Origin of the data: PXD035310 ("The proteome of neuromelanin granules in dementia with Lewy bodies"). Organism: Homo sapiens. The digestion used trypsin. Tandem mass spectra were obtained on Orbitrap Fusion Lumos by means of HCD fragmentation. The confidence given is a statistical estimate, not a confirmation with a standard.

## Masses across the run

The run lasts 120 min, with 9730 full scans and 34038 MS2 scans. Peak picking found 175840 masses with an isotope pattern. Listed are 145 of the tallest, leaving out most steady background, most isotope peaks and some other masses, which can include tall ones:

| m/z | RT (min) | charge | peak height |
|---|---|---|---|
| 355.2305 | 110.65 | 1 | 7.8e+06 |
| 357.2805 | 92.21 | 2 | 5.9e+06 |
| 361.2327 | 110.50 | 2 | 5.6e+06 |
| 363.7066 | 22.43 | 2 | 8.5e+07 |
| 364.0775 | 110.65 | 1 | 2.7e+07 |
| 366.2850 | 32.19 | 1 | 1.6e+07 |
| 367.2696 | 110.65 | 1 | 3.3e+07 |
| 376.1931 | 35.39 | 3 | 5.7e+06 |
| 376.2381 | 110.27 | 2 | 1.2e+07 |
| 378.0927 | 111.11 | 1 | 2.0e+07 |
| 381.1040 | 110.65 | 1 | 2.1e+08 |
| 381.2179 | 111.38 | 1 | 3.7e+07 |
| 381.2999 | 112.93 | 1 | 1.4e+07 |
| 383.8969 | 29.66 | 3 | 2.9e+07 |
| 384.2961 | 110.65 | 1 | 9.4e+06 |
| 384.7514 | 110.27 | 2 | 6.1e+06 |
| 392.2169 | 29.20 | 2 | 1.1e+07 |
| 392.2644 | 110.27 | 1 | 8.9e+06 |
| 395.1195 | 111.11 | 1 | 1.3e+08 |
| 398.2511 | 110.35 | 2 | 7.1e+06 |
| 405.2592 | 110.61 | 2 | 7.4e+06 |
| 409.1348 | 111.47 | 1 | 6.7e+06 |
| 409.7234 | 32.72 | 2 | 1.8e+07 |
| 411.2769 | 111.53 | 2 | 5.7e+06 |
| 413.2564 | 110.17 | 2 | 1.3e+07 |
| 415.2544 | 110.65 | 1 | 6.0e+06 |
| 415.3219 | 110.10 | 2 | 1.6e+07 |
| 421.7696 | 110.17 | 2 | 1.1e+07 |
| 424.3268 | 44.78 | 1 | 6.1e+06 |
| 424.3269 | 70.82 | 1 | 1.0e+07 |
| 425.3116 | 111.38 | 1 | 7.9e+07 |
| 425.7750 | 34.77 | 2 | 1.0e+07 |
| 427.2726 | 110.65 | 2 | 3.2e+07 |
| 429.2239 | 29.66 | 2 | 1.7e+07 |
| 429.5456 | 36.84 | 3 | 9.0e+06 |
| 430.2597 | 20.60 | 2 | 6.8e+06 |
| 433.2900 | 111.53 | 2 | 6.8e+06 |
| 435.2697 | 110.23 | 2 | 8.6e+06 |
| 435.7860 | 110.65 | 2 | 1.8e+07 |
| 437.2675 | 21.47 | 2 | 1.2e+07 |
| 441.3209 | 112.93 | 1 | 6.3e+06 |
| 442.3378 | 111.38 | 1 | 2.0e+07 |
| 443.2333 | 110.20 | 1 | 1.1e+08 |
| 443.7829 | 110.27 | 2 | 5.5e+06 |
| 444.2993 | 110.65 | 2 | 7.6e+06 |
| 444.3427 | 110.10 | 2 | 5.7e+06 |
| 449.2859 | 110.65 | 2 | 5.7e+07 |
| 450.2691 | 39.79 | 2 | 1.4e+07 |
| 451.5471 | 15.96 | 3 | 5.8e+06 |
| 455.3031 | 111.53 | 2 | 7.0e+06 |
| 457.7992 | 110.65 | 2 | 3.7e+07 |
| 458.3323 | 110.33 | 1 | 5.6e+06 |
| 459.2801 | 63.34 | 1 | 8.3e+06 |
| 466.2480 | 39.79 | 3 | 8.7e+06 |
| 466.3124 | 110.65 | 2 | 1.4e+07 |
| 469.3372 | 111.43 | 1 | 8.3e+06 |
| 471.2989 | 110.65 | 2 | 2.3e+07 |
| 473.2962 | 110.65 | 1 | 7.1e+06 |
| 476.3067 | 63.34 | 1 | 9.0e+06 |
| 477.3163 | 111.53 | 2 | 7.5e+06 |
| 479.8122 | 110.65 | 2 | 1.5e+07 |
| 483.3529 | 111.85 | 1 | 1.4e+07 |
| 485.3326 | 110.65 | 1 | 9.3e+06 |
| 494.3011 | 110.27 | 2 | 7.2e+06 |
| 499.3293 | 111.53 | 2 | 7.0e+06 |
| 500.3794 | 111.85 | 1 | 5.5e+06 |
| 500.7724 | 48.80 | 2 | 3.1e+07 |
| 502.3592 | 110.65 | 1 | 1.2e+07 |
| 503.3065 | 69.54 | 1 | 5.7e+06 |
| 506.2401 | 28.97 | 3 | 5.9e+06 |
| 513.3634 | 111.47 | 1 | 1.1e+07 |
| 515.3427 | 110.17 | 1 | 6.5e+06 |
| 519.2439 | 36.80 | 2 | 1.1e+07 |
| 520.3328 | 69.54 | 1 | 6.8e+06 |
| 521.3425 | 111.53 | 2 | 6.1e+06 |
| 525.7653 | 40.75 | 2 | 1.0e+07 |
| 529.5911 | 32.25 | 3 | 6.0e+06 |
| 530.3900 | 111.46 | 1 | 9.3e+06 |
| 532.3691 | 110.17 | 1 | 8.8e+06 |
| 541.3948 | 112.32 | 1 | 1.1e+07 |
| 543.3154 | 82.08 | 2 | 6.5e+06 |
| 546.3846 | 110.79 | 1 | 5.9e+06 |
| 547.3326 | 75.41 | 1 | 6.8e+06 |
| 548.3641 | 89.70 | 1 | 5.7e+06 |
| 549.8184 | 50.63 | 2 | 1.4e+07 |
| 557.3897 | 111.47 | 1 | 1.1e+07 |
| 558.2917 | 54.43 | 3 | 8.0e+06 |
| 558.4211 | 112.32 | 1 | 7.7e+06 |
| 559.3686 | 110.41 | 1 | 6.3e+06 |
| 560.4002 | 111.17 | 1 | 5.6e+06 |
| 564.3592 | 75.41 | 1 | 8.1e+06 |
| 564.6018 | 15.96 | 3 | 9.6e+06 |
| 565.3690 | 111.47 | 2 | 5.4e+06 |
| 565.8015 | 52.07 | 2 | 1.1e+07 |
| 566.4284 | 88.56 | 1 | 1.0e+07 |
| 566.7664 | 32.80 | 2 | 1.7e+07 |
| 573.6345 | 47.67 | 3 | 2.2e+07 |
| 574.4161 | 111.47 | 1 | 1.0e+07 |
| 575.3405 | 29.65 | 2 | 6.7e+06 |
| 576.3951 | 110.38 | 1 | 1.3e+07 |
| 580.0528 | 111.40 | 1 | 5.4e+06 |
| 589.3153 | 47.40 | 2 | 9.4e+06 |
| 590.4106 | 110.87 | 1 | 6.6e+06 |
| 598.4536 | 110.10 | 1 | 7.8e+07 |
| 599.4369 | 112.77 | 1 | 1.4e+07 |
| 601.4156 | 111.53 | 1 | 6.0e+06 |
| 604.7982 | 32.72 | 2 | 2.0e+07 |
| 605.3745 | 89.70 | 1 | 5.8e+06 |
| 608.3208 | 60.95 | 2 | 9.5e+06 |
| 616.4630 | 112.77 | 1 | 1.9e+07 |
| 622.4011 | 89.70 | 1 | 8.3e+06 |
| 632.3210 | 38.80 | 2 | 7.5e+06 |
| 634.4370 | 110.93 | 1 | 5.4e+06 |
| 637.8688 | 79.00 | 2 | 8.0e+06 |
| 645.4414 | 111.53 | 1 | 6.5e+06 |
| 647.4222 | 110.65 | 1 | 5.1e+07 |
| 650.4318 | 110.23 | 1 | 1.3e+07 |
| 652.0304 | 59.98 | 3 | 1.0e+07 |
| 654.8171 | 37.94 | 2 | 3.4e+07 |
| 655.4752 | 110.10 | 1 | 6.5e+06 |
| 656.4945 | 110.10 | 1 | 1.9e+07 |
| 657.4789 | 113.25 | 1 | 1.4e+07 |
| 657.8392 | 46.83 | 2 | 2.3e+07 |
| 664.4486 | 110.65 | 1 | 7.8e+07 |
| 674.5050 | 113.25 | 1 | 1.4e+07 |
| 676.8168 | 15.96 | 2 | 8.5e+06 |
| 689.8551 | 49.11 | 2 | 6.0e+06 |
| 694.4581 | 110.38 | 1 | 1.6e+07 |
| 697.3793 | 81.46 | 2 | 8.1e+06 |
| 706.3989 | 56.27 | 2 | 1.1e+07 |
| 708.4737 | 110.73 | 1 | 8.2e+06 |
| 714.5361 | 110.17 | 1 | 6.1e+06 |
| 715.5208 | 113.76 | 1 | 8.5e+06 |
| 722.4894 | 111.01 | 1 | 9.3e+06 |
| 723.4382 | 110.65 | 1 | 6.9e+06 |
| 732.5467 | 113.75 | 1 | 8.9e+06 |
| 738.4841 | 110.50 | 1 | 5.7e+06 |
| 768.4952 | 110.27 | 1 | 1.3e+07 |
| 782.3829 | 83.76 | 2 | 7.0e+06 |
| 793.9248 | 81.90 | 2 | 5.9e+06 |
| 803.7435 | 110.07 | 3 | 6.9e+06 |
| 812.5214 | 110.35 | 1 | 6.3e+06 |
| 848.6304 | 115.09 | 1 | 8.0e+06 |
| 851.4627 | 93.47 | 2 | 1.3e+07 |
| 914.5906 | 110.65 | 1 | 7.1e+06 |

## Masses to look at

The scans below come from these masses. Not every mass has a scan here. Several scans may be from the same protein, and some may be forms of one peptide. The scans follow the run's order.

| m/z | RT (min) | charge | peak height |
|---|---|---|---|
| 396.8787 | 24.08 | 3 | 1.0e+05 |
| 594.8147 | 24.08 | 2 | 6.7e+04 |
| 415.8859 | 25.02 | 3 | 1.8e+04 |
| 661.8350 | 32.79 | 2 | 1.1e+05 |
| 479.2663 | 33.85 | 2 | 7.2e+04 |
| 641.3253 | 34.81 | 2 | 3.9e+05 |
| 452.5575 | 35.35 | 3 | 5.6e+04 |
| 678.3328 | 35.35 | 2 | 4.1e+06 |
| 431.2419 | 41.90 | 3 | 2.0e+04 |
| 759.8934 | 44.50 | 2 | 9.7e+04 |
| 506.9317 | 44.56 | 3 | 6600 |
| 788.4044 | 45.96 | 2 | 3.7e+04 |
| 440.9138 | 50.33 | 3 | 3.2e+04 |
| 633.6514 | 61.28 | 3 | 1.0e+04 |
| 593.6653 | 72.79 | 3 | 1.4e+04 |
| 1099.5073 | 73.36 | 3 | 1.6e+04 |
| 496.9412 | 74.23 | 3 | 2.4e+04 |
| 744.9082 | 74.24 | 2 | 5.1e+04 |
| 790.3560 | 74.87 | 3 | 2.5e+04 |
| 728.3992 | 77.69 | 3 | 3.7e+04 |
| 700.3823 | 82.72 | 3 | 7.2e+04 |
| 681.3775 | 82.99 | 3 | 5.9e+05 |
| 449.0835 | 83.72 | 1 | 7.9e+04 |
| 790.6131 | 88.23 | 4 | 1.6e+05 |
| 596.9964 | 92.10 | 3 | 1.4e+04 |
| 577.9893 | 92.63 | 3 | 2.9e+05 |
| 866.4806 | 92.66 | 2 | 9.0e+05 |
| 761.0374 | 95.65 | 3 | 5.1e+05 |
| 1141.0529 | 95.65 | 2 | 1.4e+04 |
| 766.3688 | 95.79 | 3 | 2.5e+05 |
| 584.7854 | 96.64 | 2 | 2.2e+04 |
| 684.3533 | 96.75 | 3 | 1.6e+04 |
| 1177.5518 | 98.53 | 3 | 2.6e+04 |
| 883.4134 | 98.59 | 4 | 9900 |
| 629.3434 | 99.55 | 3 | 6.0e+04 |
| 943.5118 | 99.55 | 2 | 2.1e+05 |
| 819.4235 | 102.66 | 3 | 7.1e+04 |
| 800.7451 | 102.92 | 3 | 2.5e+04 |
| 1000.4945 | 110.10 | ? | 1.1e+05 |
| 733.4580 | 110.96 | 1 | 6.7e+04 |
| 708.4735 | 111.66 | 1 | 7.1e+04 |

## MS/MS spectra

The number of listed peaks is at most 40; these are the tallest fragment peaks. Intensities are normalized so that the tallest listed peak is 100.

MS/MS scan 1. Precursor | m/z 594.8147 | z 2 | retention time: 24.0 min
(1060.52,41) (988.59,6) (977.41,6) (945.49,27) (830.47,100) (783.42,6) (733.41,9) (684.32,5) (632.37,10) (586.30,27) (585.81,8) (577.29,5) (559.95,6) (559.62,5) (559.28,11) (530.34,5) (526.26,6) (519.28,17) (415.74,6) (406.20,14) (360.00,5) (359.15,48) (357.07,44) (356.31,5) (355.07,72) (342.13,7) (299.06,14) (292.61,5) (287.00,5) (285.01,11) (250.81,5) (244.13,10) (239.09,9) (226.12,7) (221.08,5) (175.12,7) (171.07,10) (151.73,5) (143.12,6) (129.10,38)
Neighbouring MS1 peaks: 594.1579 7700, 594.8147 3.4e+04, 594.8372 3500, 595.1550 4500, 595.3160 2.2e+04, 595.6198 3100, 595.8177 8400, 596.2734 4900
Peak assignments: 175.12: y1 +R, 406.20: y4 +SSG, 519.28: y5 +L, 632.37: y6 +L, 733.41: y7 +T, 830.47: y8 +P, 415.74: y8^2+, 945.49: y9 +D, 1060.52: y10 +D, 244.13: b2 +KD, 359.15: b3 +D, 783.42: b7, 226.12: b2-H2O, 342.13: b3-NH3, 585.81: precursor-H2O^2+, 586.30: precursor-NH3^2+
Leading candidate: KDDPTLLSSGR - very high
From: Protein-L-isoaspartate(D-aspartate) O-methyltransferase (PCMT1, P22061)

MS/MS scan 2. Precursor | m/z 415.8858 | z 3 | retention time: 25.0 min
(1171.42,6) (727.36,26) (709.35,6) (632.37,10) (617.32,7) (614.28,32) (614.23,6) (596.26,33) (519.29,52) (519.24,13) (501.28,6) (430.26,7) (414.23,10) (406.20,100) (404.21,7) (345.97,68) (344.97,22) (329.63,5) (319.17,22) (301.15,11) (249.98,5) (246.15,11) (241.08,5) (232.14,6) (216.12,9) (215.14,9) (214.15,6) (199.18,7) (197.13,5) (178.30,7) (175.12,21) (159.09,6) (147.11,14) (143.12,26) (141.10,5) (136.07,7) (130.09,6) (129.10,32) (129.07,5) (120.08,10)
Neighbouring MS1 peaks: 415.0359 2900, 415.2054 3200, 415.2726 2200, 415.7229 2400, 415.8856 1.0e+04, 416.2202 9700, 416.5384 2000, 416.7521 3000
Against scan 1, the neutral mass is about 57.02 Da heavier. Shared peaks include scan 1's y1, y4, y5 and y6. Moved by the same mass: scan 1's b2 to 301.15.
Peak assignments: 175.12: y1 +R, 232.14: y2 +G, 319.17: y3 +S, 406.20: y4 +S, 519.29: y5 +L, 632.37: y6 +L, 301.15: b2 +KD(cam), 614.28: b5 +DPT, 727.36: b6 +L, 501.28: y5-H2O, 596.26: b5-H2O, 709.35: b6-H2O, 197.13: internal-TL-H2O, 215.14: internal-TL
Leading candidate: KD(cam)DPTLLSSGR - low; or (cam)-KDDPTLLSSGR - very low
From: Protein-L-isoaspartate(D-aspartate) O-methyltransferase (PCMT1, P22061), if the peptide is right

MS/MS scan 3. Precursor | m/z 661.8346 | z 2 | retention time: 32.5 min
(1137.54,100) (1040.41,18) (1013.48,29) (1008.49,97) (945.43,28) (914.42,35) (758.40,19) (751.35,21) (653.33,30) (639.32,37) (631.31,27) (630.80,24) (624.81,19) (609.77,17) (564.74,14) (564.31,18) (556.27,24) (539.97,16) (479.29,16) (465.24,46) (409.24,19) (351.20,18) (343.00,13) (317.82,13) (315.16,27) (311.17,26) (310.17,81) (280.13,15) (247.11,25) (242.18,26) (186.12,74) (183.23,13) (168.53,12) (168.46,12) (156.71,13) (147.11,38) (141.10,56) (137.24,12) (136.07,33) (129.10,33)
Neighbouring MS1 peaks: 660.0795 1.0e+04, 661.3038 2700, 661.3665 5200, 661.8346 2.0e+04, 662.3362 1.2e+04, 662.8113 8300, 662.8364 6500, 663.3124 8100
Peak assignments: 147.11: y1 +K, 310.17: y2 +Y, 409.24: y3 +V, 758.40: y6 +SVY, 1008.49: y8 +SY, 1137.54: y9 +E, 315.16: b2 +K(cam)E, 751.35: b6, 914.42: b7 +Y, 1013.48: b8 +V, 129.10: y1-H2O, 136.07: Y immonium
Leading candidate: K(cam)ESYSVYVYK - low; or (cam)-KESYSVYVYK - low
From: Histone H2B type 1-D (H2BC5, P58876) (or a close relative)

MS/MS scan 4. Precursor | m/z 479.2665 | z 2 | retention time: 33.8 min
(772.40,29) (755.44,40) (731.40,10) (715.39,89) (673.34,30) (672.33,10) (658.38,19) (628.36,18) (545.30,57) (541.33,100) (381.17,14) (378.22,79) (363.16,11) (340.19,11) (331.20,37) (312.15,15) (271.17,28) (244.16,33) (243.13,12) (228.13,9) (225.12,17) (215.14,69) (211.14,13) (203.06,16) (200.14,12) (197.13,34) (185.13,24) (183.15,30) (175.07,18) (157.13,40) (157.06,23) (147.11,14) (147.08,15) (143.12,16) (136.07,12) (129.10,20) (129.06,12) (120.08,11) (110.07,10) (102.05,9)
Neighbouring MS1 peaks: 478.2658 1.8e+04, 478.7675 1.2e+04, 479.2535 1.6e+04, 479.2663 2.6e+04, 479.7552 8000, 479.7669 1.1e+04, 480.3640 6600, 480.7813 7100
Peak assignments: 147.11: y1 +K, 244.16: y2 +P, 331.20: y3 +S, 541.33: y5 +PI, 271.17: y5^2+, 628.36: y6 +S, 715.39: y7 +S, 243.13: b2 +EL, 129.10: y1-H2O, 225.12: b2-H2O, 312.15: b3-H2O, 102.05: a1, 215.14: a2, 147.08: internal-SS-CO, 157.06: internal-SS-H2O, 175.07: internal-SS, 183.15: internal-PI-CO, 211.14: internal-PI
Leading candidate: ELSSPISPK - very high
From: Microtubule-associated protein 1A (MAP1A, P78559)

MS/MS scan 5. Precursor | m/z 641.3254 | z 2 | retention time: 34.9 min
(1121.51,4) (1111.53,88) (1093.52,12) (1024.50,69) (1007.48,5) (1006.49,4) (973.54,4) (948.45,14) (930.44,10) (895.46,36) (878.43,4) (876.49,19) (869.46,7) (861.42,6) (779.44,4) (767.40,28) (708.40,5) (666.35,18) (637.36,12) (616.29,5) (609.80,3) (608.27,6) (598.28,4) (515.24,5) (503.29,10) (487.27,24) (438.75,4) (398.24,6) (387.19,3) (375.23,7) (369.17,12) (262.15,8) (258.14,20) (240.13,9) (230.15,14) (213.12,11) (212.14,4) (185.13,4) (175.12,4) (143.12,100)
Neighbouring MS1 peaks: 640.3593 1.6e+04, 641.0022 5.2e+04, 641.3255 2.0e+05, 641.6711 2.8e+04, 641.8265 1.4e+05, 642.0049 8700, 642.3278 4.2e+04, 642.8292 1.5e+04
Peak assignments: 175.12: y1 +R, 262.15: y2 +S, 375.23: y3 +L, 503.29: y4 +Q, 666.35: y5 +Y, 767.40: y6 +T, 895.46: y7 +Q, 1024.50: y8 +E, 1111.53: y9 +S, 258.14: b2 +(cam)-IS, 387.19: b3 +E, 515.24: b4 +Q, 616.29: b5 +T, 878.43: y7-NH3, 1006.49: y8-H2O, 1007.48: y8-NH3, 1093.52: y9-H2O, 240.13: b2-H2O, 369.17: b3-H2O, 598.28: b5-H2O, 143.12: a1, 230.15: a2
Leading candidate: (cam)-ISEQTYQLSR - moderate
From: Syntaxin-binding protein 1 (STXBP1, P61764), if the peptide is right

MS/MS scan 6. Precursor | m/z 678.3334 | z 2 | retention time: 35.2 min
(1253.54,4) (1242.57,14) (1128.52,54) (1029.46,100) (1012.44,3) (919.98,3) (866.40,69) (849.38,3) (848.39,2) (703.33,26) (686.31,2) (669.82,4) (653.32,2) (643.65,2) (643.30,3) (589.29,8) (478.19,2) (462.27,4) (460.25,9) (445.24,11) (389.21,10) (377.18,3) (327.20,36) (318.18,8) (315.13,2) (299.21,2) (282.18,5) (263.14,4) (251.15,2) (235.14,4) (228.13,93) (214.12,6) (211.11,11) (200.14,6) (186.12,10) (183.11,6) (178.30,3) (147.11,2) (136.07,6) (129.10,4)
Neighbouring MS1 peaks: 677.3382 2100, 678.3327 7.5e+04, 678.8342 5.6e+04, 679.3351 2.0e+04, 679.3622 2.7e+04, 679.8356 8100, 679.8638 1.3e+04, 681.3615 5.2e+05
Peak assignments: 147.11: y1 +K, 318.18: y3 +GN, 389.21: y4 +A, 460.25: y5 +A, 589.29: y6 +E, 703.33: y7 +N, 866.40: y8 +Y, 1029.46: y9 +Y, 1128.52: y10 +V, 1242.57: y11 +N, 228.13: b2 +IN, 327.20: b3 +V, 653.32: b5 +YY, 129.10: y1-H2O, 686.31: y7-NH3, 848.39: y8-H2O, 849.38: y8-NH3, 1012.44: y9-NH3, 211.11: b2-NH3, 200.14: a2, 299.21: a3, 669.82: precursor-NH3^2+, 186.12: internal-NV-CO, 214.12: internal-NV, 235.14: internal-VY-CO, 263.14: internal-VY, 315.13: internal-NEA, 377.18: internal-NVY, 478.19: internal-YNEA, 136.07: Y immonium
Leading candidate: INVYYNEAAGNK - very high
From: Tubulin beta-2A chain (TUBB2A, Q13885)

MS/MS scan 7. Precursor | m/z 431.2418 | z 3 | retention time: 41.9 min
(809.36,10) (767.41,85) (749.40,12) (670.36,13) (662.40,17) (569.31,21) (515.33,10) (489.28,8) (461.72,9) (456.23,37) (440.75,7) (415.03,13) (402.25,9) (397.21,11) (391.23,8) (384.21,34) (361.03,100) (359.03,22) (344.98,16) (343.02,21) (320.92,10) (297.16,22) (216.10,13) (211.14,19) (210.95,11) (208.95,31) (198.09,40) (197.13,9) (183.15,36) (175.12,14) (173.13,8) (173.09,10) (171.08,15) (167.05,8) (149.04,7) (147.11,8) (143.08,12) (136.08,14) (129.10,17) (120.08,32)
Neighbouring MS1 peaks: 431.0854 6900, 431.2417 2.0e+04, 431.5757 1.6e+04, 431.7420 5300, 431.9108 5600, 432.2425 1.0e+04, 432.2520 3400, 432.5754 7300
Peak assignments: 175.12: y1 +R, 456.23: y4 +SGH, 569.31: y5 +I, 670.36: y6 +T, 767.41: y7 +P, 384.21: y7^2+, 440.75: y8^2+ +L, 489.28: y9^2+ +P, 216.10: b2 +(cam)-GT, 749.40: y7-H2O, 198.09: b2-H2O, 297.16: b3-H2O
Leading candidate: (cam)-GTVPLPTISGHR - moderate
From: Microtubule-associated protein 1A (MAP1A, P78559), if the peptide is right

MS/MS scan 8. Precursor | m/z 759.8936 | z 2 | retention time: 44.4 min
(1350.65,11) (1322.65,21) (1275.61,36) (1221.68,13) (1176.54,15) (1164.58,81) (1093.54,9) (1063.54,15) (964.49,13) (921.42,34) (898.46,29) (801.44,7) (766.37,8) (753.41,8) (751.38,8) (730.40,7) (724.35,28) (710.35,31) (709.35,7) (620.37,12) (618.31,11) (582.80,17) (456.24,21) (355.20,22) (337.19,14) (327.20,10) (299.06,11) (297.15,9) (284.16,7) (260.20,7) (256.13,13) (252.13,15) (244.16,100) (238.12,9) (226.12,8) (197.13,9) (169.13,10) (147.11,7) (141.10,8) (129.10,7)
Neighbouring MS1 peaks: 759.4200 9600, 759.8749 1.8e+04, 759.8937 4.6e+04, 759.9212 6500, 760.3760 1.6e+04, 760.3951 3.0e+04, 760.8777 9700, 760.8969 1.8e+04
Peak assignments: 147.11: y1 +K, 244.16: y2 +P, 456.24: y4 +PD, 753.41: y7 +SPI, 1164.58: y11, 582.80: y11^2+, 618.31: y12^2+ +A, 1322.65: y13 +S, 710.35: y14^2+ +P, 197.13: b2 +VP, 284.16: b3 +S, 355.20: b4 +A, 766.37: b8, 1063.54: b11 +SPI, 1275.61: b13 +PD, 129.10: y1-H2O, 337.19: b4-H2O, 169.13: a2, 327.20: a4, 751.38: precursor-NH3^2+, 238.12: internal-PSA-H2O, 256.13: internal-PSA
Leading candidate: VPSAPGQESPIPDPK - very high
From: Microtubule-associated protein 1A (MAP1A, P78559)
Likely also present: APGAEEYAQQDVLK/2 at m/z 759.88, with 226.12: b3, 260.20: y2, 297.15: b4, 730.40: y6, 801.44: y7, 1093.54: y9, 1350.65: y12

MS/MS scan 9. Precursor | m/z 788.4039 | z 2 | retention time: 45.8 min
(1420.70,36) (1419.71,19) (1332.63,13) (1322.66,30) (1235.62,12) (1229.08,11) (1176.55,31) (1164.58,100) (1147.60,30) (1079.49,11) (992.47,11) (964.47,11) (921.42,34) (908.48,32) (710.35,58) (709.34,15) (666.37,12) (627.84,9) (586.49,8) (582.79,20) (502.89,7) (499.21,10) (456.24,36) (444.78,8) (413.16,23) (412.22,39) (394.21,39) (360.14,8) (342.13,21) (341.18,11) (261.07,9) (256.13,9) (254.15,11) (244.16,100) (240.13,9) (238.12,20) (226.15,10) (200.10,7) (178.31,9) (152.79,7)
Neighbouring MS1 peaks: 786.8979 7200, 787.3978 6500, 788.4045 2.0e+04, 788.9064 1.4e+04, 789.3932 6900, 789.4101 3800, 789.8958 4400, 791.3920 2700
Compared with scan 8, the neutral mass is about 57.02 Da heavier. The peaks in common include scan 8's y2, y4, y11, y11^2+, y13 and y14^2+. Moved by the same mass: scan 8's b2 to 254.15, b3 to 341.18, b4 to 412.22, b13 to 1332.63.
Peak assignments: 244.16: y2 +PK, 456.24: y4 +PD, 666.37: y6 +PI, 1164.58: y11, 582.79: y11^2+, 1235.62: y12 +A, 1322.66: y13 +S, 1419.71: y14 +P, 710.35: y14^2+, 254.15: b2 +(cam)-VP, 341.18: b3 +S, 412.22: b4 +A, 1332.63: b13, 394.21: b4-H2O, 226.15: a2, 238.12: internal-PSA-H2O, 256.13: internal-PSA, 499.21: internal-PGQES
Leading candidate: (cam)-VPSAPGQESPIPDPK - high
From: Microtubule-associated protein 1A (MAP1A, P78559)

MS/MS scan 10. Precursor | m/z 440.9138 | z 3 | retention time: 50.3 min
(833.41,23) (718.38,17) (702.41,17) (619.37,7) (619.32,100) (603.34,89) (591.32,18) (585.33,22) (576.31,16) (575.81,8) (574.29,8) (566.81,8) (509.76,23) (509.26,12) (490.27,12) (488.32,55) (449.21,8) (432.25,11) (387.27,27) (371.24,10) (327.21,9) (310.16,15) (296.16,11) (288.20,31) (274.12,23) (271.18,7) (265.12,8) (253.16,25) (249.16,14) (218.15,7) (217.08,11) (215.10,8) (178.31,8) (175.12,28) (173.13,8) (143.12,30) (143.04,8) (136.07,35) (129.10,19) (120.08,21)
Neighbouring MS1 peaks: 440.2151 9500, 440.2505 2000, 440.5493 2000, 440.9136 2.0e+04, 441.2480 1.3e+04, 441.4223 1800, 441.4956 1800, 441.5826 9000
Peak assignments: 175.12: y1 +R, 288.20: y2 +L, 387.27: y3 +V, 488.32: y4 +T, 603.34: y5 +D, 702.41: y6 +V, 575.81: y9^2+ +RYE, 327.21: b2 +(cam)-LR, 490.27: b3 +Y, 619.32: b4 +E, 310.16: b4^2+, 718.38: b5 +V, 833.41: b6 +D, 271.18: y2-NH3, 585.33: y5-H2O, 566.81: y9-H2O^2+, 143.12: a1, 591.32: a4, 215.10: internal-VD, 217.08: internal-DT, 449.21: internal-RYE, 136.07: Y immonium
Leading candidate: (cam)-LRYEVDTVLR - high
From: Brevican core protein (BCAN, Q96GW7)

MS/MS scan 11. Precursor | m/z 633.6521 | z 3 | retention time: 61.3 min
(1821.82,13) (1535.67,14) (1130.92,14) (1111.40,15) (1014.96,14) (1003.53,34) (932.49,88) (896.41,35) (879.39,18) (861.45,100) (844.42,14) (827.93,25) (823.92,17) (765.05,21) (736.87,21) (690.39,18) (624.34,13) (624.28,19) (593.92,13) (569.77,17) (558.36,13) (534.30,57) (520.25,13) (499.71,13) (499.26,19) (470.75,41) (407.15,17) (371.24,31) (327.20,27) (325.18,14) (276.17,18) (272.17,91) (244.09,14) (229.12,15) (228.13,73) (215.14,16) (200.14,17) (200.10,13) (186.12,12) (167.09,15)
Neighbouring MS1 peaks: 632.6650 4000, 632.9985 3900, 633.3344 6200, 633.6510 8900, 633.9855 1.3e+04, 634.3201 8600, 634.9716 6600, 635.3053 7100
Relative to scan 6, this peptide measures about 543.28 Da heavier. The peaks in common include scan 6's b2 and b3. Shifted by that mass: that scan's y1 to 690.39 (y5 here), y3 to 861.45 (y7 here), y4 to 932.49 (y8 here), y5 to 1003.53 (y9 here).
Peak assignments: 272.17: y2 +PR, 371.24: y3 +V, 186.12: y3^2+, 534.30: y4 +Y, 690.39: y5 +K(fo), 861.45: y7 +GN, 932.49: y8 +A, 1003.53: y9 +A, 228.13: b2 +IN, 327.20: b3 +V, 896.41: b7, 844.42: y7-NH3, 879.39: b7-NH3, 200.14: a2, 200.10: internal-AAG, 244.09: internal-NE, 407.15: internal-YNE
Leading candidate: INVYYNEAAGNK(fo)YVPR - high
From: Tubulin beta-2A chain (TUBB2A, Q13885)

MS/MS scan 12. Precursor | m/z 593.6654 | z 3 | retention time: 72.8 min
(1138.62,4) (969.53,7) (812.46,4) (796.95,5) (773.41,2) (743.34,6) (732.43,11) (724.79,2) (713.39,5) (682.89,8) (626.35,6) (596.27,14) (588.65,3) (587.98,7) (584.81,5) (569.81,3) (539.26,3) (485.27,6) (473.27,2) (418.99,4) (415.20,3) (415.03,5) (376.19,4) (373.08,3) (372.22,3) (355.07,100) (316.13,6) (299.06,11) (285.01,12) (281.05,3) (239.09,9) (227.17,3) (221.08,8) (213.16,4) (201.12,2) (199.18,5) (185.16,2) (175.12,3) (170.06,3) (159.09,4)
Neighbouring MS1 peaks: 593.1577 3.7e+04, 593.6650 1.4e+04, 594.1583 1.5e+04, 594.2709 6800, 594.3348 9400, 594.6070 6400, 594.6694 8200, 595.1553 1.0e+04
Peak assignments: 372.22: y3 +PQK, 473.27: y4 +T, 1138.62: y10, 569.81: y10^2+, 626.35: y11^2+ +I, 682.89: y12^2+ +L, 732.43: y13^2+ +V, 796.95: y14^2+ +E, 316.13: b2 +WE, 415.20: b3 +V, 587.98: precursor-NH3^3+, 159.09: W immonium
Leading candidate: WEVLIGSTH(cam)ILTPQK - moderate
From: Syntaxin-binding protein 1 (STXBP1, P61764), if the peptide is right

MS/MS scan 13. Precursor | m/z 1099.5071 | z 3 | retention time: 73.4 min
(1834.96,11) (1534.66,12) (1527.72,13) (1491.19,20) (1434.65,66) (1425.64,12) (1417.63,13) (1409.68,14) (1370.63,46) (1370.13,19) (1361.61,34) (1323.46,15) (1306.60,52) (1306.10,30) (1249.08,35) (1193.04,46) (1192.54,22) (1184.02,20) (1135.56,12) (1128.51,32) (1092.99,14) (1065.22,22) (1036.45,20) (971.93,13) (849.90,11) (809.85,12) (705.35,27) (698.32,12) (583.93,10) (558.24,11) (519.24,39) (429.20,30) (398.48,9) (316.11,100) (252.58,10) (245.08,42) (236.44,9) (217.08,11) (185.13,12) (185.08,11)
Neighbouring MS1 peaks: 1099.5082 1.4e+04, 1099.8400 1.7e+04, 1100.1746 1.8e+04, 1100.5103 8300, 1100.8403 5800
Peak assignments: 519.24: y4, 849.90: y14^2+, 971.93: y16^2+ +EN(deam), 1036.45: y17^2+ +E, 1092.99: y18^2+ +L, 1128.51: y19^2+ +A, 1192.54: y20^2+ +Q, 1249.08: y21^2+ +I, 1306.10: y22^2+ +N, 1370.13: y23^2+ +Q, 1434.65: y24^2+ +E, 1491.19: y25^2+ +L, 245.08: b2 +DE, 316.11: b3 +A, 429.20: b4 +L, 558.24: b5 +E, 1184.02: y20-NH3^2+, 1361.61: y23-NH3^2+, 1425.64: y24-H2O^2+, 217.08: a2, 185.13: internal-AL, 1193.04: y20^2+ iso1, 1306.60: y22^2+ iso1, 1370.63: y23^2+ iso1
Leading candidate: DEALEQNIQALEEN(deam)HQTQEQESLVQEDK - low; or DEALEQNIQALEENHQTQEQ(deam)ESLVQEDK - very low; or DEALEQNIQALEENHQTQ(deam)EQESLVQEDK - very low
From: Microtubule-associated protein 1A (MAP1A, P78559)

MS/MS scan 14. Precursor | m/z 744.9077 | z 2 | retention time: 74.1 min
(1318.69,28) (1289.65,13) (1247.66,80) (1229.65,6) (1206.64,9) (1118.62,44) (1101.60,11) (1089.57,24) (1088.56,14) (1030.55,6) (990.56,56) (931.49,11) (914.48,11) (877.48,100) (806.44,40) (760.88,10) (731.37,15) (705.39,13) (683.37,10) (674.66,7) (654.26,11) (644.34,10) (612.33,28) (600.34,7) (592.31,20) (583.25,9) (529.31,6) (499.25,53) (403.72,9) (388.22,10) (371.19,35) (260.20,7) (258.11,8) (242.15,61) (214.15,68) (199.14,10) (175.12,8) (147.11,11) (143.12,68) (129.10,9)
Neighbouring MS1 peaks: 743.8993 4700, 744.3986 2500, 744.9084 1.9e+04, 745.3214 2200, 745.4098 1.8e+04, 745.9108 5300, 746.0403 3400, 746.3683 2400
Peak assignments: 147.11: y1 +K, 260.20: y2 +L, 592.31: y5 +C(cam)AT, 705.39: y6 +L, 806.44: y7 +T, 403.72: y7^2+, 877.48: y8 +A, 990.56: y9 +I, 1118.62: y10 +Q, 1247.66: y11 +E, 1318.69: y12 +A, 242.15: b2 +(cam)-LA, 371.19: b3 +E, 499.25: b4 +Q, 612.33: b5 +I, 683.37: b6 +A, 129.10: y1-H2O, 1229.65: y11-H2O, 143.12: a1, 214.15: a2, 258.11: internal-EQ
Leading candidate: (cam)-LAEQIATLC(cam)ATLK - high
From: Syntaxin-binding protein 1 (STXBP1, P61764)

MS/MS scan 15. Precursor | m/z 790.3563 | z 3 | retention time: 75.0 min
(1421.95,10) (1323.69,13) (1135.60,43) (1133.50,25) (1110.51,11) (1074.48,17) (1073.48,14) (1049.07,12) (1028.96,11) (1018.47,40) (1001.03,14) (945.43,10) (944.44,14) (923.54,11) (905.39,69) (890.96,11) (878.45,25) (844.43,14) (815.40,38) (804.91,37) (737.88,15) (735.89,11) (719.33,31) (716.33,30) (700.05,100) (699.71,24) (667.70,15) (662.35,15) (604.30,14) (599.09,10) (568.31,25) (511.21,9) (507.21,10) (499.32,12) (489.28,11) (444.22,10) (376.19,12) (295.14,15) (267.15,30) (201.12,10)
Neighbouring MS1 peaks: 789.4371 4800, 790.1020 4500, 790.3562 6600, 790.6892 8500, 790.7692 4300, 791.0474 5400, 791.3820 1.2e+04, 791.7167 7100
Peak assignments: 376.19: y3 +NSR, 489.28: y4 +I, 604.30: y5 +D, 719.33: y6 +D, 905.39: y8 +DA, 1018.47: y9 +L, 1133.50: y10 +D, 444.22: b3 +(cam)-VWT, 716.33: b6 +SGQ, 815.40: b7 +V, 944.44: b8 +E, 1073.48: b9 +E, 507.21: internal-YDLD, 1074.48: b9 iso1
Leading candidate: (cam)-VWTSGQVEEYDLDADDINSR - moderate
From: Aquaporin-1 (AQP1, P29972), if the peptide is right

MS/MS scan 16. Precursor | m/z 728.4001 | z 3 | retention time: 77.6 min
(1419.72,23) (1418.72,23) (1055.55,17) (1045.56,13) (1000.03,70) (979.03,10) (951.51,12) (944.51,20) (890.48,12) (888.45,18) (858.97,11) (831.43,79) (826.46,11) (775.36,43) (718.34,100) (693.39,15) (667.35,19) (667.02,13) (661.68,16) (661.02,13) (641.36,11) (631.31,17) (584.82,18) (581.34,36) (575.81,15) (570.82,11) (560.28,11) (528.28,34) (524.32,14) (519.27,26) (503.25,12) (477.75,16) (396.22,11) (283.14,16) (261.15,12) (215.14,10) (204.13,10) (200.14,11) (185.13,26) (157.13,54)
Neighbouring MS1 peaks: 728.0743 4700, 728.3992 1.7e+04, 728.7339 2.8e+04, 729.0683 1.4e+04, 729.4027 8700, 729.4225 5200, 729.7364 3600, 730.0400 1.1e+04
Peak assignments: 204.13: y2 +GK, 261.15: y3 +G, 503.25: y5 +NQ, 631.31: y6 +Q, 718.34: y7 +S, 831.43: y8 +L, 944.51: y9 +L, 1045.56: y10 +T, 1418.72: y13 +PFE, 858.97: y15^2+ +LK(cam), 951.51: y17^2+ +GQ, 1000.03: y18^2+ +P, 667.02: y18^3+, 185.13: b2 +AL, 157.13: a2, 215.14: internal-TL, 283.14: internal-PGQ, 396.22: internal-LPGQ, 524.32: internal-QLK(cam)P, 581.34: internal-PGQLK(cam), 667.35: y18^3+ iso1, 1419.72: y13 iso1
Leading candidate: ALPGQLK(cam)PFETLLSQNQGGK - moderate
From: Glutathione S-transferase P (GSTP1, P09211), if the peptide is right

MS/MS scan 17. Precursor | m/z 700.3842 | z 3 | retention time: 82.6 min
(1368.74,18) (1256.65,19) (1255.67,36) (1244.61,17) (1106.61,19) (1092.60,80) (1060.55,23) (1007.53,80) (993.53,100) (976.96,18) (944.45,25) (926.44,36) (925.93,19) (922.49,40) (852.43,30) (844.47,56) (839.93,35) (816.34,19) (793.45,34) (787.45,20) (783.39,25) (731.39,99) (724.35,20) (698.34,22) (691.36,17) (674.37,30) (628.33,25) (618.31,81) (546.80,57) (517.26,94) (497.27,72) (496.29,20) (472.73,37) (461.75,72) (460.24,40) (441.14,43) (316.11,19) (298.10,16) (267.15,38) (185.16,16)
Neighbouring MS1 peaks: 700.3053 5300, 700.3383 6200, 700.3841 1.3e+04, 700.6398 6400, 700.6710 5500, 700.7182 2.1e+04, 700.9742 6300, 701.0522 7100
Peak assignments: 517.26: y4, 618.31: y5 +T, 731.39: y6 +I, 844.47: y7 +L, 1007.53: y8 +Y, 1106.61: y9 +V, 496.29: b4, 793.45: b7 +PSL, 922.49: b8 +E, 461.75: b8^2+, 993.53: b9 +A, 497.27: b9^2+, 1092.60: b10 +V, 546.80: b10^2+, 1255.67: b11 +Y, 628.33: b11^2+, 1368.74: b12 +L
Leading candidate: REPLPSLEAVYLITPSE(cam)K - moderate; or REPLPSLEAVYLITPSEK(cam) - very low
From: Syntaxin-binding protein 1 (STXBP1, P61764), if the peptide is right

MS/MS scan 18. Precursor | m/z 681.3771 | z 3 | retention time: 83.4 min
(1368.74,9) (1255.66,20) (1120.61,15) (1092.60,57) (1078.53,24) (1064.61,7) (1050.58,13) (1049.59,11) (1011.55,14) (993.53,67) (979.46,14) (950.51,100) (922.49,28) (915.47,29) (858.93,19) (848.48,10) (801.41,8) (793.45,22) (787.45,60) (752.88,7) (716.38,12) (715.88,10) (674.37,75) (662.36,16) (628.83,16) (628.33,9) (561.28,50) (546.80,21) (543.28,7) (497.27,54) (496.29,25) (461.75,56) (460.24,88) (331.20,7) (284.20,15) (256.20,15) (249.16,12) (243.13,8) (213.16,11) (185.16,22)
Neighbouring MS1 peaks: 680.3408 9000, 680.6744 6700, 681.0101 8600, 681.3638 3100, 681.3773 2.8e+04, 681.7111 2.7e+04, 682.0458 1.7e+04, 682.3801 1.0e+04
Peak assignments: 460.24: y4, 561.28: y5 +T, 674.37: y6 +I, 787.45: y7 +L, 950.51: y8 +Y, 1049.59: y9 +V, 1120.61: y10 +A, 496.29: b4, 793.45: b7 +PSL, 922.49: b8 +E, 461.75: b8^2+, 993.53: b9 +A, 497.27: b9^2+, 1092.60: b10 +V, 546.80: b10^2+, 1255.66: b11 +Y, 628.33: b11^2+, 1368.74: b12 +L, 543.28: y5-H2O, 716.38: y13-H2O^2+, 662.36: b6-H2O, 1064.61: a10, 243.13: internal-LE, 1050.58: y9 iso1
Leading candidate: REPLPSLEAVYLITPSEK - very high
From: Syntaxin-binding protein 1 (STXBP1, P61764)

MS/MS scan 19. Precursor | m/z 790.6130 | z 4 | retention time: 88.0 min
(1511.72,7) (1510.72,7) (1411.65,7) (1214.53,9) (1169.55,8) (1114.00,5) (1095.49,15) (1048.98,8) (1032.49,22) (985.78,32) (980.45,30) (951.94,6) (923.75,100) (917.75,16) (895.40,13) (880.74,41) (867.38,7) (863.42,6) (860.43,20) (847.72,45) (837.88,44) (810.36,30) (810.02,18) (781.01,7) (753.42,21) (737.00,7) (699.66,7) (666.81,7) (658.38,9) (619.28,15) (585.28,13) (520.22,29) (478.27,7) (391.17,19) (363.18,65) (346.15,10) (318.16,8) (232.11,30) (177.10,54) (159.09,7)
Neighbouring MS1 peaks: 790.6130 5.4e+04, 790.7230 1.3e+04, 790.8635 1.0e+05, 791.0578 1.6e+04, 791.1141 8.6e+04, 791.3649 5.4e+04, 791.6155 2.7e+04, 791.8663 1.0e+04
Peak assignments: 658.38: y5, 1032.49: y9, 1169.55: y10 +H, 585.28: y10^2+, 666.81: y11^2+ +Y, 837.88: y15^2+, 895.40: y16^2+ +D, 951.94: y17^2+ +I, 980.45: y18^2+ +G, 1048.98: y19^2+ +H, 699.66: y19^3+, 781.01: y21^3+ +DE, 1214.53: y22^2+ +S, 810.02: y22^3+, 847.72: y23^3+ +I, 880.74: y24^3+ +V, 923.75: y25^3+ +E, 985.78: y26^3+ +W, 391.17: b2 +(cam)-FW, 520.22: b3 +E, 619.28: b4 +V, 177.10: a1, 363.18: a2, 159.09: W immonium, 810.36: y22^3+ iso1
Leading candidate: (cam)-FWEVISDEHGIDPTGSYHGDSDLQLER - moderate
From: Tubulin beta-2A chain (TUBB2A, Q13885) (or a close relative), if the peptide is right

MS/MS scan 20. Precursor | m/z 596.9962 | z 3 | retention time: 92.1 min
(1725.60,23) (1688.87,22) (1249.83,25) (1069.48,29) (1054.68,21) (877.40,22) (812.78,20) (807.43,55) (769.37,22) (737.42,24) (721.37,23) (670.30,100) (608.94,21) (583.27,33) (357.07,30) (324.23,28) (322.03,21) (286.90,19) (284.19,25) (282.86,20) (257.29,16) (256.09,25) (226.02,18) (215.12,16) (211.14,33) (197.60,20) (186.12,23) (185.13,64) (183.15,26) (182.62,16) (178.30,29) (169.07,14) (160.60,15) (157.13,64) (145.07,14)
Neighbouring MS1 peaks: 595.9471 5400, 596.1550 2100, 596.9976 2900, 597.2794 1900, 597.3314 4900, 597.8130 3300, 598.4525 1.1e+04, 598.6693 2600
Peak assignments: 583.27: y4, 670.30: y5 +S, 769.37: y6 +V, 1069.48: y9 +DAN, 185.13: b2 +AI, 284.19: b3 +V, 157.13: a2, 324.23: internal-PIL
Leading candidate: AIVPILLDANVSTYD(cam)K - very low; or AIVPILLDANVSTYDK(cam) - very low
From: Syntaxin-binding protein 1 (STXBP1, P61764), if the peptide is right

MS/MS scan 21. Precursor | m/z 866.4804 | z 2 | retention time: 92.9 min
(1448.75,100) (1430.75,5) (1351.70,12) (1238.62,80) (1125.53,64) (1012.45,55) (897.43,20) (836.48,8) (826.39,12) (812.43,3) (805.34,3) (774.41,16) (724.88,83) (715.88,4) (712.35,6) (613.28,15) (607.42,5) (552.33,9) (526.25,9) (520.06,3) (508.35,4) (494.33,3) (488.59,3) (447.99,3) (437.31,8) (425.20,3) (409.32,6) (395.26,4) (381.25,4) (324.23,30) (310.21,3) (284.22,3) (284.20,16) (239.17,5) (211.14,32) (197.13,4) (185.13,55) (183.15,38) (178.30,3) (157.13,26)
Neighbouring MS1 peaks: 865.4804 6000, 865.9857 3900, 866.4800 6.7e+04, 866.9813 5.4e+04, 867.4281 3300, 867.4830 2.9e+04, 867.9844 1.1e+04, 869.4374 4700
Peak assignments: 425.20: y3 +YDK, 526.25: y4 +T, 613.28: y5 +S, 712.35: y6 +V, 826.39: y7 +N, 897.43: y8 +A, 1012.45: y9 +D, 1125.53: y10 +L, 1238.62: y11 +L, 1351.70: y12 +I, 1448.75: y13 +P, 724.88: y13^2+, 774.41: y14^2+ +V, 185.13: b2 +AI, 284.20: b3 +V, 381.25: b4 +P, 494.33: b5 +I, 607.42: b6 +L, 1430.75: y13-H2O, 715.88: y13-H2O^2+, 157.13: a2, 183.15: internal-PI-CO, 197.13: internal-VP, 211.14: internal-PI, 310.21: internal-IVP, 324.23: internal-PIL, 437.31: internal-PILL, 552.33: internal-PILLD
Leading candidate: AIVPILLDANVSTYDK - very high
From: Syntaxin-binding protein 1 (STXBP1, P61764)

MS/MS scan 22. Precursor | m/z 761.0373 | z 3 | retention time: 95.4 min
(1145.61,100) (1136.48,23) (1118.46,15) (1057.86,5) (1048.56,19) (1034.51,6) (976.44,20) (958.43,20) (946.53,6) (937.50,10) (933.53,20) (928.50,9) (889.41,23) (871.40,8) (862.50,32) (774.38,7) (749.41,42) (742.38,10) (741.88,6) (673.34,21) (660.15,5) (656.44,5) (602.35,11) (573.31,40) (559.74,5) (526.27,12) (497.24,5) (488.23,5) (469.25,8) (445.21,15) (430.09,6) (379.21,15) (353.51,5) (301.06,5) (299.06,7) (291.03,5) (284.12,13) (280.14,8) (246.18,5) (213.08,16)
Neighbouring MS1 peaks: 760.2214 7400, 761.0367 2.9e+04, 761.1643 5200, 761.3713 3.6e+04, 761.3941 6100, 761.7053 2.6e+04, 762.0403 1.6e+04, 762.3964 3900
Peak assignments: 246.18: y2 +VK, 602.35: y5 +NEL, 749.41: y6 +F, 862.50: y7 +L, 933.53: y8 +A, 1048.56: y9 +D, 1145.61: y10 +P, 573.31: y10^2+, 280.14: b3 +AAH, 379.21: b4 +V, 526.27: b5 +F, 673.34: b6 +F, 774.38: b7 +T, 889.41: b8 +D, 445.21: b8^2+, 976.44: b9 +S, 1136.48: b10 +C(cam), 871.40: b8-H2O, 958.43: b9-H2O, 1118.46: b10-H2O, 559.74: b10-H2O^2+, 213.08: internal-PD, 284.12: internal-PDA
Leading candidate: AAHVFFTDSC(cam)PDALFNELVK - very high
From: Syntaxin-binding protein 1 (STXBP1, P61764)

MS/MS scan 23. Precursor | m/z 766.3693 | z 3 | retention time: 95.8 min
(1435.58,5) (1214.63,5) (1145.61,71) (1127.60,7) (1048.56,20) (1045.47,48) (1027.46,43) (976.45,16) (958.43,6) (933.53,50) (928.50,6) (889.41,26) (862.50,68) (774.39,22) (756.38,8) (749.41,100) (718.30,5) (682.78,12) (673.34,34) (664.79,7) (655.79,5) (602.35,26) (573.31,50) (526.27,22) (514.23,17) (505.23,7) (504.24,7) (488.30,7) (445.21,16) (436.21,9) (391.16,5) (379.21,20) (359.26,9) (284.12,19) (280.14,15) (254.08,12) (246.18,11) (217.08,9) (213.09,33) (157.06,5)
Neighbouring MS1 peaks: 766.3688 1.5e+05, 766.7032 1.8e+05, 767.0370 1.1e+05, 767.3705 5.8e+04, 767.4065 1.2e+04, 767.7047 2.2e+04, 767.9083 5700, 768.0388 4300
Peak assignments: nothing assigned
Leading candidate: not identified

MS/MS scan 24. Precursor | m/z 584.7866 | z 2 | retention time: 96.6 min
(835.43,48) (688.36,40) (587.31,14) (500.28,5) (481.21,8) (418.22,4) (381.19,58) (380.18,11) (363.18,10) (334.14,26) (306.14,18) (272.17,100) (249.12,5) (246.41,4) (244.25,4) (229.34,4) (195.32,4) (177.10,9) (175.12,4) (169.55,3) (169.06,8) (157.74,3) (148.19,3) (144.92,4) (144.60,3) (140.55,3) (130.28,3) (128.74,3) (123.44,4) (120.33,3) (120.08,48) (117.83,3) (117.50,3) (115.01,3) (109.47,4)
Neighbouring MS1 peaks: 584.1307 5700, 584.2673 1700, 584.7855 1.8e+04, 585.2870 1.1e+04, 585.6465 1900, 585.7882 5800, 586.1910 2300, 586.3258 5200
Peak assignments: 175.12: y1 +R, 272.17: y2 +P, 500.28: y4 +LD, 587.31: y5 +S, 688.36: y6 +T, 835.43: y7 +F, 334.14: b3 +(ac)-SGF, 481.21: b4 +F, 169.06: b2-H2O, 306.14: a3, 249.12: internal-FT, 120.08: F immonium
Leading candidate: (ac)-SGFFTSLDPR - very high
From: Solute carrier family 7 member 14 (SLC7A14, Q8TBB6)

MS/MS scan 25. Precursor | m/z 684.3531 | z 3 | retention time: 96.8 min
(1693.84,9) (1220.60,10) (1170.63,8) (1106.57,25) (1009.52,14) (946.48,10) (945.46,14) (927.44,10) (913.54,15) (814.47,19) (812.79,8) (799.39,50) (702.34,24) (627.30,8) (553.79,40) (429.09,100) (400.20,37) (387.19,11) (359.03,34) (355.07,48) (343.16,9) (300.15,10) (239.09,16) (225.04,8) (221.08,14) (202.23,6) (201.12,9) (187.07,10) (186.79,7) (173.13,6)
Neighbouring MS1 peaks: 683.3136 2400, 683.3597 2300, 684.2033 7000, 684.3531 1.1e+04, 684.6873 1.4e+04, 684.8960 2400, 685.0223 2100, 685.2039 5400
Peak assignments: 702.34: y6, 799.39: y7 +P, 400.20: y7^2+, 1009.52: y9 +PL, 1106.57: y10 +P, 553.79: y10^2+, 187.07: b2 +GE, 300.15: b3 +L, 387.19: b4 +S, 945.46: b9, 343.16: y6-NH3^2+, 927.44: b9-H2O, 173.13: internal-LS-CO, 201.12: internal-LS
Leading candidate: GELSPSFLNPPLPPSIDDR - high
From: Microtubule-associated protein 1A (MAP1A, P78559)

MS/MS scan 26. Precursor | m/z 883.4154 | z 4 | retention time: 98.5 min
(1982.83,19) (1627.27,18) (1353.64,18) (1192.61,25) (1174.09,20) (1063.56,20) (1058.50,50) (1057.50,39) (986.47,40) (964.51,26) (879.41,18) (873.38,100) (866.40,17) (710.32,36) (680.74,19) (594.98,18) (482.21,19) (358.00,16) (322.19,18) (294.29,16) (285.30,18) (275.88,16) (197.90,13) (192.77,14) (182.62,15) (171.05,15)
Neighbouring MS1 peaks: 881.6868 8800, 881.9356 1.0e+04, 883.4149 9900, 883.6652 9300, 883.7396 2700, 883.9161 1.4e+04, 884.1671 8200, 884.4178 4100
Peak assignments: 322.19: y2 +FR, 482.21: y3 +C(cam), 710.32: y5 +DI, 873.38: y6 +Y, 986.47: y7 +L, 1057.50: y8 +A, 964.51: b9, 1192.61: b11 +VE, 1058.50: b19^2+
Leading candidate: NATLSVHQLVENTDETYSIDNEALYDIC(cam)FR - high
From: Tubulin beta-2A chain (TUBB2A, Q13885)

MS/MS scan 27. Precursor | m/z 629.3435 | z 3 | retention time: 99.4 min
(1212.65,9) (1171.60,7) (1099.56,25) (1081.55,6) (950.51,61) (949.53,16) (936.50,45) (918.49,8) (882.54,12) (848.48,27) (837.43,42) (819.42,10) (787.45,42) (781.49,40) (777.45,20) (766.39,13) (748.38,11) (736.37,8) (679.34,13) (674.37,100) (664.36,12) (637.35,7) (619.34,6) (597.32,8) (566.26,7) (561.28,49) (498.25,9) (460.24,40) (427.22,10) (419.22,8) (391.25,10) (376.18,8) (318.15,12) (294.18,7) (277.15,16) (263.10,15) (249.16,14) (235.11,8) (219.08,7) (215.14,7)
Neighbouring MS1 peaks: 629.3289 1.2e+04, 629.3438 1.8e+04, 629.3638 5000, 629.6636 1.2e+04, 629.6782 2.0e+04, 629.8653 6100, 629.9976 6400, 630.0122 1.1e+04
Compared with scan 18, this peptide measures about 156.10 Da lighter. The peaks in common include that scan's y4, y5, y6, y7 and y8. Moved by the same mass: scan 18's b7 to 637.35 (b6 here), b8 to 766.39 (b7 here), b9 to 837.43 (b8 here), b10 to 936.50 (b9 here), b11 to 1099.56 (b10 here).
Peak assignments: 460.24: y4, 561.28: y5 +T, 674.37: y6 +I, 787.45: y7 +L, 950.51: y8 +Y, 637.35: b6, 766.39: b7 +E, 837.43: b8 +A, 936.50: b9 +V, 1099.56: b10 +Y, 1212.65: b11 +L, 619.34: b6-H2O, 748.38: b7-H2O, 819.42: b8-H2O, 918.49: b9-H2O, 1081.55: b10-H2O, 215.14: internal-IT, 249.16: internal-YL-CO, 277.15: internal-YL, 427.22: internal-PSLE, 498.25: internal-PSLEA, 597.32: internal-PSLEAV
Leading candidate: EPLPSLEAVYLITPSEK - very high
From: Syntaxin-binding protein 1 (STXBP1, P61764)

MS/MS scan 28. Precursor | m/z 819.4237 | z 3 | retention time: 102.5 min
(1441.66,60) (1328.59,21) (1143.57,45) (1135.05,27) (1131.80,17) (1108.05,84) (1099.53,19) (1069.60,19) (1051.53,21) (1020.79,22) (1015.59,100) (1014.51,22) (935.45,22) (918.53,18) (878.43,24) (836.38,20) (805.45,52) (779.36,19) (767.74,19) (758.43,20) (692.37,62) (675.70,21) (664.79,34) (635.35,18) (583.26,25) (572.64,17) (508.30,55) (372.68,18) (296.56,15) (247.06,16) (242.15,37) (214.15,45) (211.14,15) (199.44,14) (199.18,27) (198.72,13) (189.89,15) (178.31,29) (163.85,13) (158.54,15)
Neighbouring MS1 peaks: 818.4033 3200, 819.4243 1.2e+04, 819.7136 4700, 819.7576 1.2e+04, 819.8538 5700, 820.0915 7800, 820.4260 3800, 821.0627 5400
Peak assignments: 635.35: y5, 692.37: y6 +G, 805.45: y7 +L, 918.53: y8 +I, 1015.59: y9 +P, 508.30: y9^2+, 1108.05: y19^2+, 1143.57: y20^2+ +A, 242.15: b2 +(cam)-IA, 583.26: b10^2+, 1328.59: b11 +Y, 664.79: b11^2+, 1441.66: b12 +L, 1099.53: y19-NH3^2+, 1135.05: y20-NH3^2+, 214.15: a2, 211.14: internal-LP
Leading candidate: (cam)-IANDNSLNHEYLPILGLAEFR - very low
From: Aspartate aminotransferase, cytoplasmic (GOT1, P17174), if the peptide is right

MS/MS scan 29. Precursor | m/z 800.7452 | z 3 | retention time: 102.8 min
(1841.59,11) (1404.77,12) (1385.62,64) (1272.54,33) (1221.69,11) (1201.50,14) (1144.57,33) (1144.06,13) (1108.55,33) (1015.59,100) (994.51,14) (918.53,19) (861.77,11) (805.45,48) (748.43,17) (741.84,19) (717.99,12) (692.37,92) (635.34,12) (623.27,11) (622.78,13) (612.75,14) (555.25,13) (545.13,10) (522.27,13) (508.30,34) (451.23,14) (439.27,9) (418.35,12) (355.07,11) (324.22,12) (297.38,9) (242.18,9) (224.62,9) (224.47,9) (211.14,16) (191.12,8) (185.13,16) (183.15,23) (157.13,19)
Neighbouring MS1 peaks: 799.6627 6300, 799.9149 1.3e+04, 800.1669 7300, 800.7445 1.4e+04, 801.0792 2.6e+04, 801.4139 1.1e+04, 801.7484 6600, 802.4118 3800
Peak assignments: 451.23: y3 +EFR, 522.27: y4 +A, 635.34: y5 +L, 692.37: y6 +G, 805.45: y7 +L, 918.53: y8 +I, 1015.59: y9 +P, 508.30: y9^2+, 1108.55: y19^2+, 1144.06: y20^2+ +A, 185.13: b2 +IA, 555.25: b10^2+, 1272.54: b11 +Y, 1385.62: b12 +L, 741.84: b13^2+ +P, 157.13: a2, 183.15: internal-LP-CO, 211.14: internal-LP, 324.22: internal-LPI, 1144.57: y20^2+ iso1
Leading candidate: IAN(deam)DNSLNHEYLPILGLAEFR - very low; or IANDNSLN(deam)HEYLPILGLAEFR - very low; or IANDN(deam)SLNHEYLPILGLAEFR - very low
From: Aspartate aminotransferase, cytoplasmic (GOT1, P17174)

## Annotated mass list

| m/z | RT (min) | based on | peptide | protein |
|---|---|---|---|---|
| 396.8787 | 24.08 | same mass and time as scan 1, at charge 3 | KDDPTLLSSGR | PCMT1 |
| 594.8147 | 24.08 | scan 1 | KDDPTLLSSGR | PCMT1 |
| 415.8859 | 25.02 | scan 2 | KD(cam)DPTLLSSGR (uncertain) | PCMT1, if the peptide is right |
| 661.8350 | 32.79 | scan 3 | K(cam)ESYSVYVYK (site uncertain) | H2BC5 (or a close relative) |
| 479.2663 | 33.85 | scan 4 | ELSSPISPK | MAP1A |
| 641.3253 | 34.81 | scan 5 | (cam)-ISEQTYQLSR (uncertain) | STXBP1, if the peptide is right |
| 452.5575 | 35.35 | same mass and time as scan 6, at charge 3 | INVYYNEAAGNK | TUBB2A |
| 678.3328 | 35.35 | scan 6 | INVYYNEAAGNK | TUBB2A |
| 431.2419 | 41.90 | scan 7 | (cam)-GTVPLPTISGHR (uncertain) | MAP1A, if the peptide is right |
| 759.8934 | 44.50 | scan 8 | VPSAPGQESPIPDPK | MAP1A |
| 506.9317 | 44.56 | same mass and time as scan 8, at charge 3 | VPSAPGQESPIPDPK | MAP1A |
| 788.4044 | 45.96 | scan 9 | (cam)-VPSAPGQESPIPDPK | MAP1A |
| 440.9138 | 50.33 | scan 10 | (cam)-LRYEVDTVLR | BCAN |
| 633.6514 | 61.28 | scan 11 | INVYYNEAAGNK(fo)YVPR | TUBB2A |
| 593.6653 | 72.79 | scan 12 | WEVLIGSTH(cam)ILTPQK (uncertain) | STXBP1, if the peptide is right |
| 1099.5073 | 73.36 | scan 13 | DEALEQNIQALEEN(deam)HQTQEQESLVQEDK (site uncertain) | MAP1A |
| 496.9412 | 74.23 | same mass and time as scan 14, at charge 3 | (cam)-LAEQIATLC(cam)ATLK | STXBP1 |
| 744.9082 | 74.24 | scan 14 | (cam)-LAEQIATLC(cam)ATLK | STXBP1 |
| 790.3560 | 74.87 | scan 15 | (cam)-VWTSGQVEEYDLDADDINSR (uncertain) | AQP1, if the peptide is right |
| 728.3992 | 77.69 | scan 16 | ALPGQLK(cam)PFETLLSQNQGGK (uncertain) | GSTP1, if the peptide is right |
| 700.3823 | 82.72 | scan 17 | REPLPSLEAVYLITPSE(cam)K (uncertain) | STXBP1, if the peptide is right |
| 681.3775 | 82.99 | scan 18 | REPLPSLEAVYLITPSEK | STXBP1 |
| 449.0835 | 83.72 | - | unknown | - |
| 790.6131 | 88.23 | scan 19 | (cam)-FWEVISDEHGIDPTGSYHGDSDLQLER (uncertain) | TUBB2A (or a close relative), if the peptide is right |
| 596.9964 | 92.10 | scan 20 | AIVPILLDANVSTYD(cam)K (only a guess) | STXBP1, if the peptide is right |
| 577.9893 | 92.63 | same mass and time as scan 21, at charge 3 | AIVPILLDANVSTYDK | STXBP1 |
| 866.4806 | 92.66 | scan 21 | AIVPILLDANVSTYDK | STXBP1 |
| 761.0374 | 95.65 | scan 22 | AAHVFFTDSC(cam)PDALFNELVK | STXBP1 |
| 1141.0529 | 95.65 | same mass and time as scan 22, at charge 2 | AAHVFFTDSC(cam)PDALFNELVK | STXBP1 |
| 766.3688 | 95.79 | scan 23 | unknown | - |
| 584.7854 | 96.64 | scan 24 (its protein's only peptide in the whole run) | (ac)-SGFFTSLDPR | SLC7A14 (rests on one peptide) |
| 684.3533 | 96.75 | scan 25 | GELSPSFLNPPLPPSIDDR | MAP1A |
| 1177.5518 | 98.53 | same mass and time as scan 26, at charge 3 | NATLSVHQLVENTDETYSIDNEALYDIC(cam)FR | TUBB2A |
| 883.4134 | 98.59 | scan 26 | NATLSVHQLVENTDETYSIDNEALYDIC(cam)FR | TUBB2A |
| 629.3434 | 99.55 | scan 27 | EPLPSLEAVYLITPSEK | STXBP1 |
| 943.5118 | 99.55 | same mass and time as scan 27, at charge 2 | EPLPSLEAVYLITPSEK | STXBP1 |
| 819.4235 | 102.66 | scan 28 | (cam)-IANDNSLNHEYLPILGLAEFR (only a guess) | GOT1, if the peptide is right |
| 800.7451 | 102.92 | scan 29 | IAN(deam)DNSLNHEYLPILGLAEFR (site uncertain) | GOT1 |
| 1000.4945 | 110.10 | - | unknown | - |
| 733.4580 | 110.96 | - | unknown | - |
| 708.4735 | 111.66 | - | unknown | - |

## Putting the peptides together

- Scans 4, 8, 9, 13 and 25: 4 peptides of Microtubule-associated protein 1A (MAP1A, P78559). These scans cover residues 1562-1589, 1810-1824, 2016-2024 and 2446-2464 of its 2803 residues. Scan 7 may belong here too.
- Scans 6, 11 and 26: 3 peptides of Tubulin beta-2A chain (TUBB2A, Q13885). These scans cover residues 47-62 and 184-213 of its 445 residues. Scan 19 may belong here too.
- Scans 14, 18, 21, 22 and 27: 5 peptides of Syntaxin-binding protein 1 (STXBP1, P61764). These scans cover residues 65-82, 101-120, 172-184 and 389-404 of its 594 residues. Scans 5, 12, 17 and 20 may belong here too.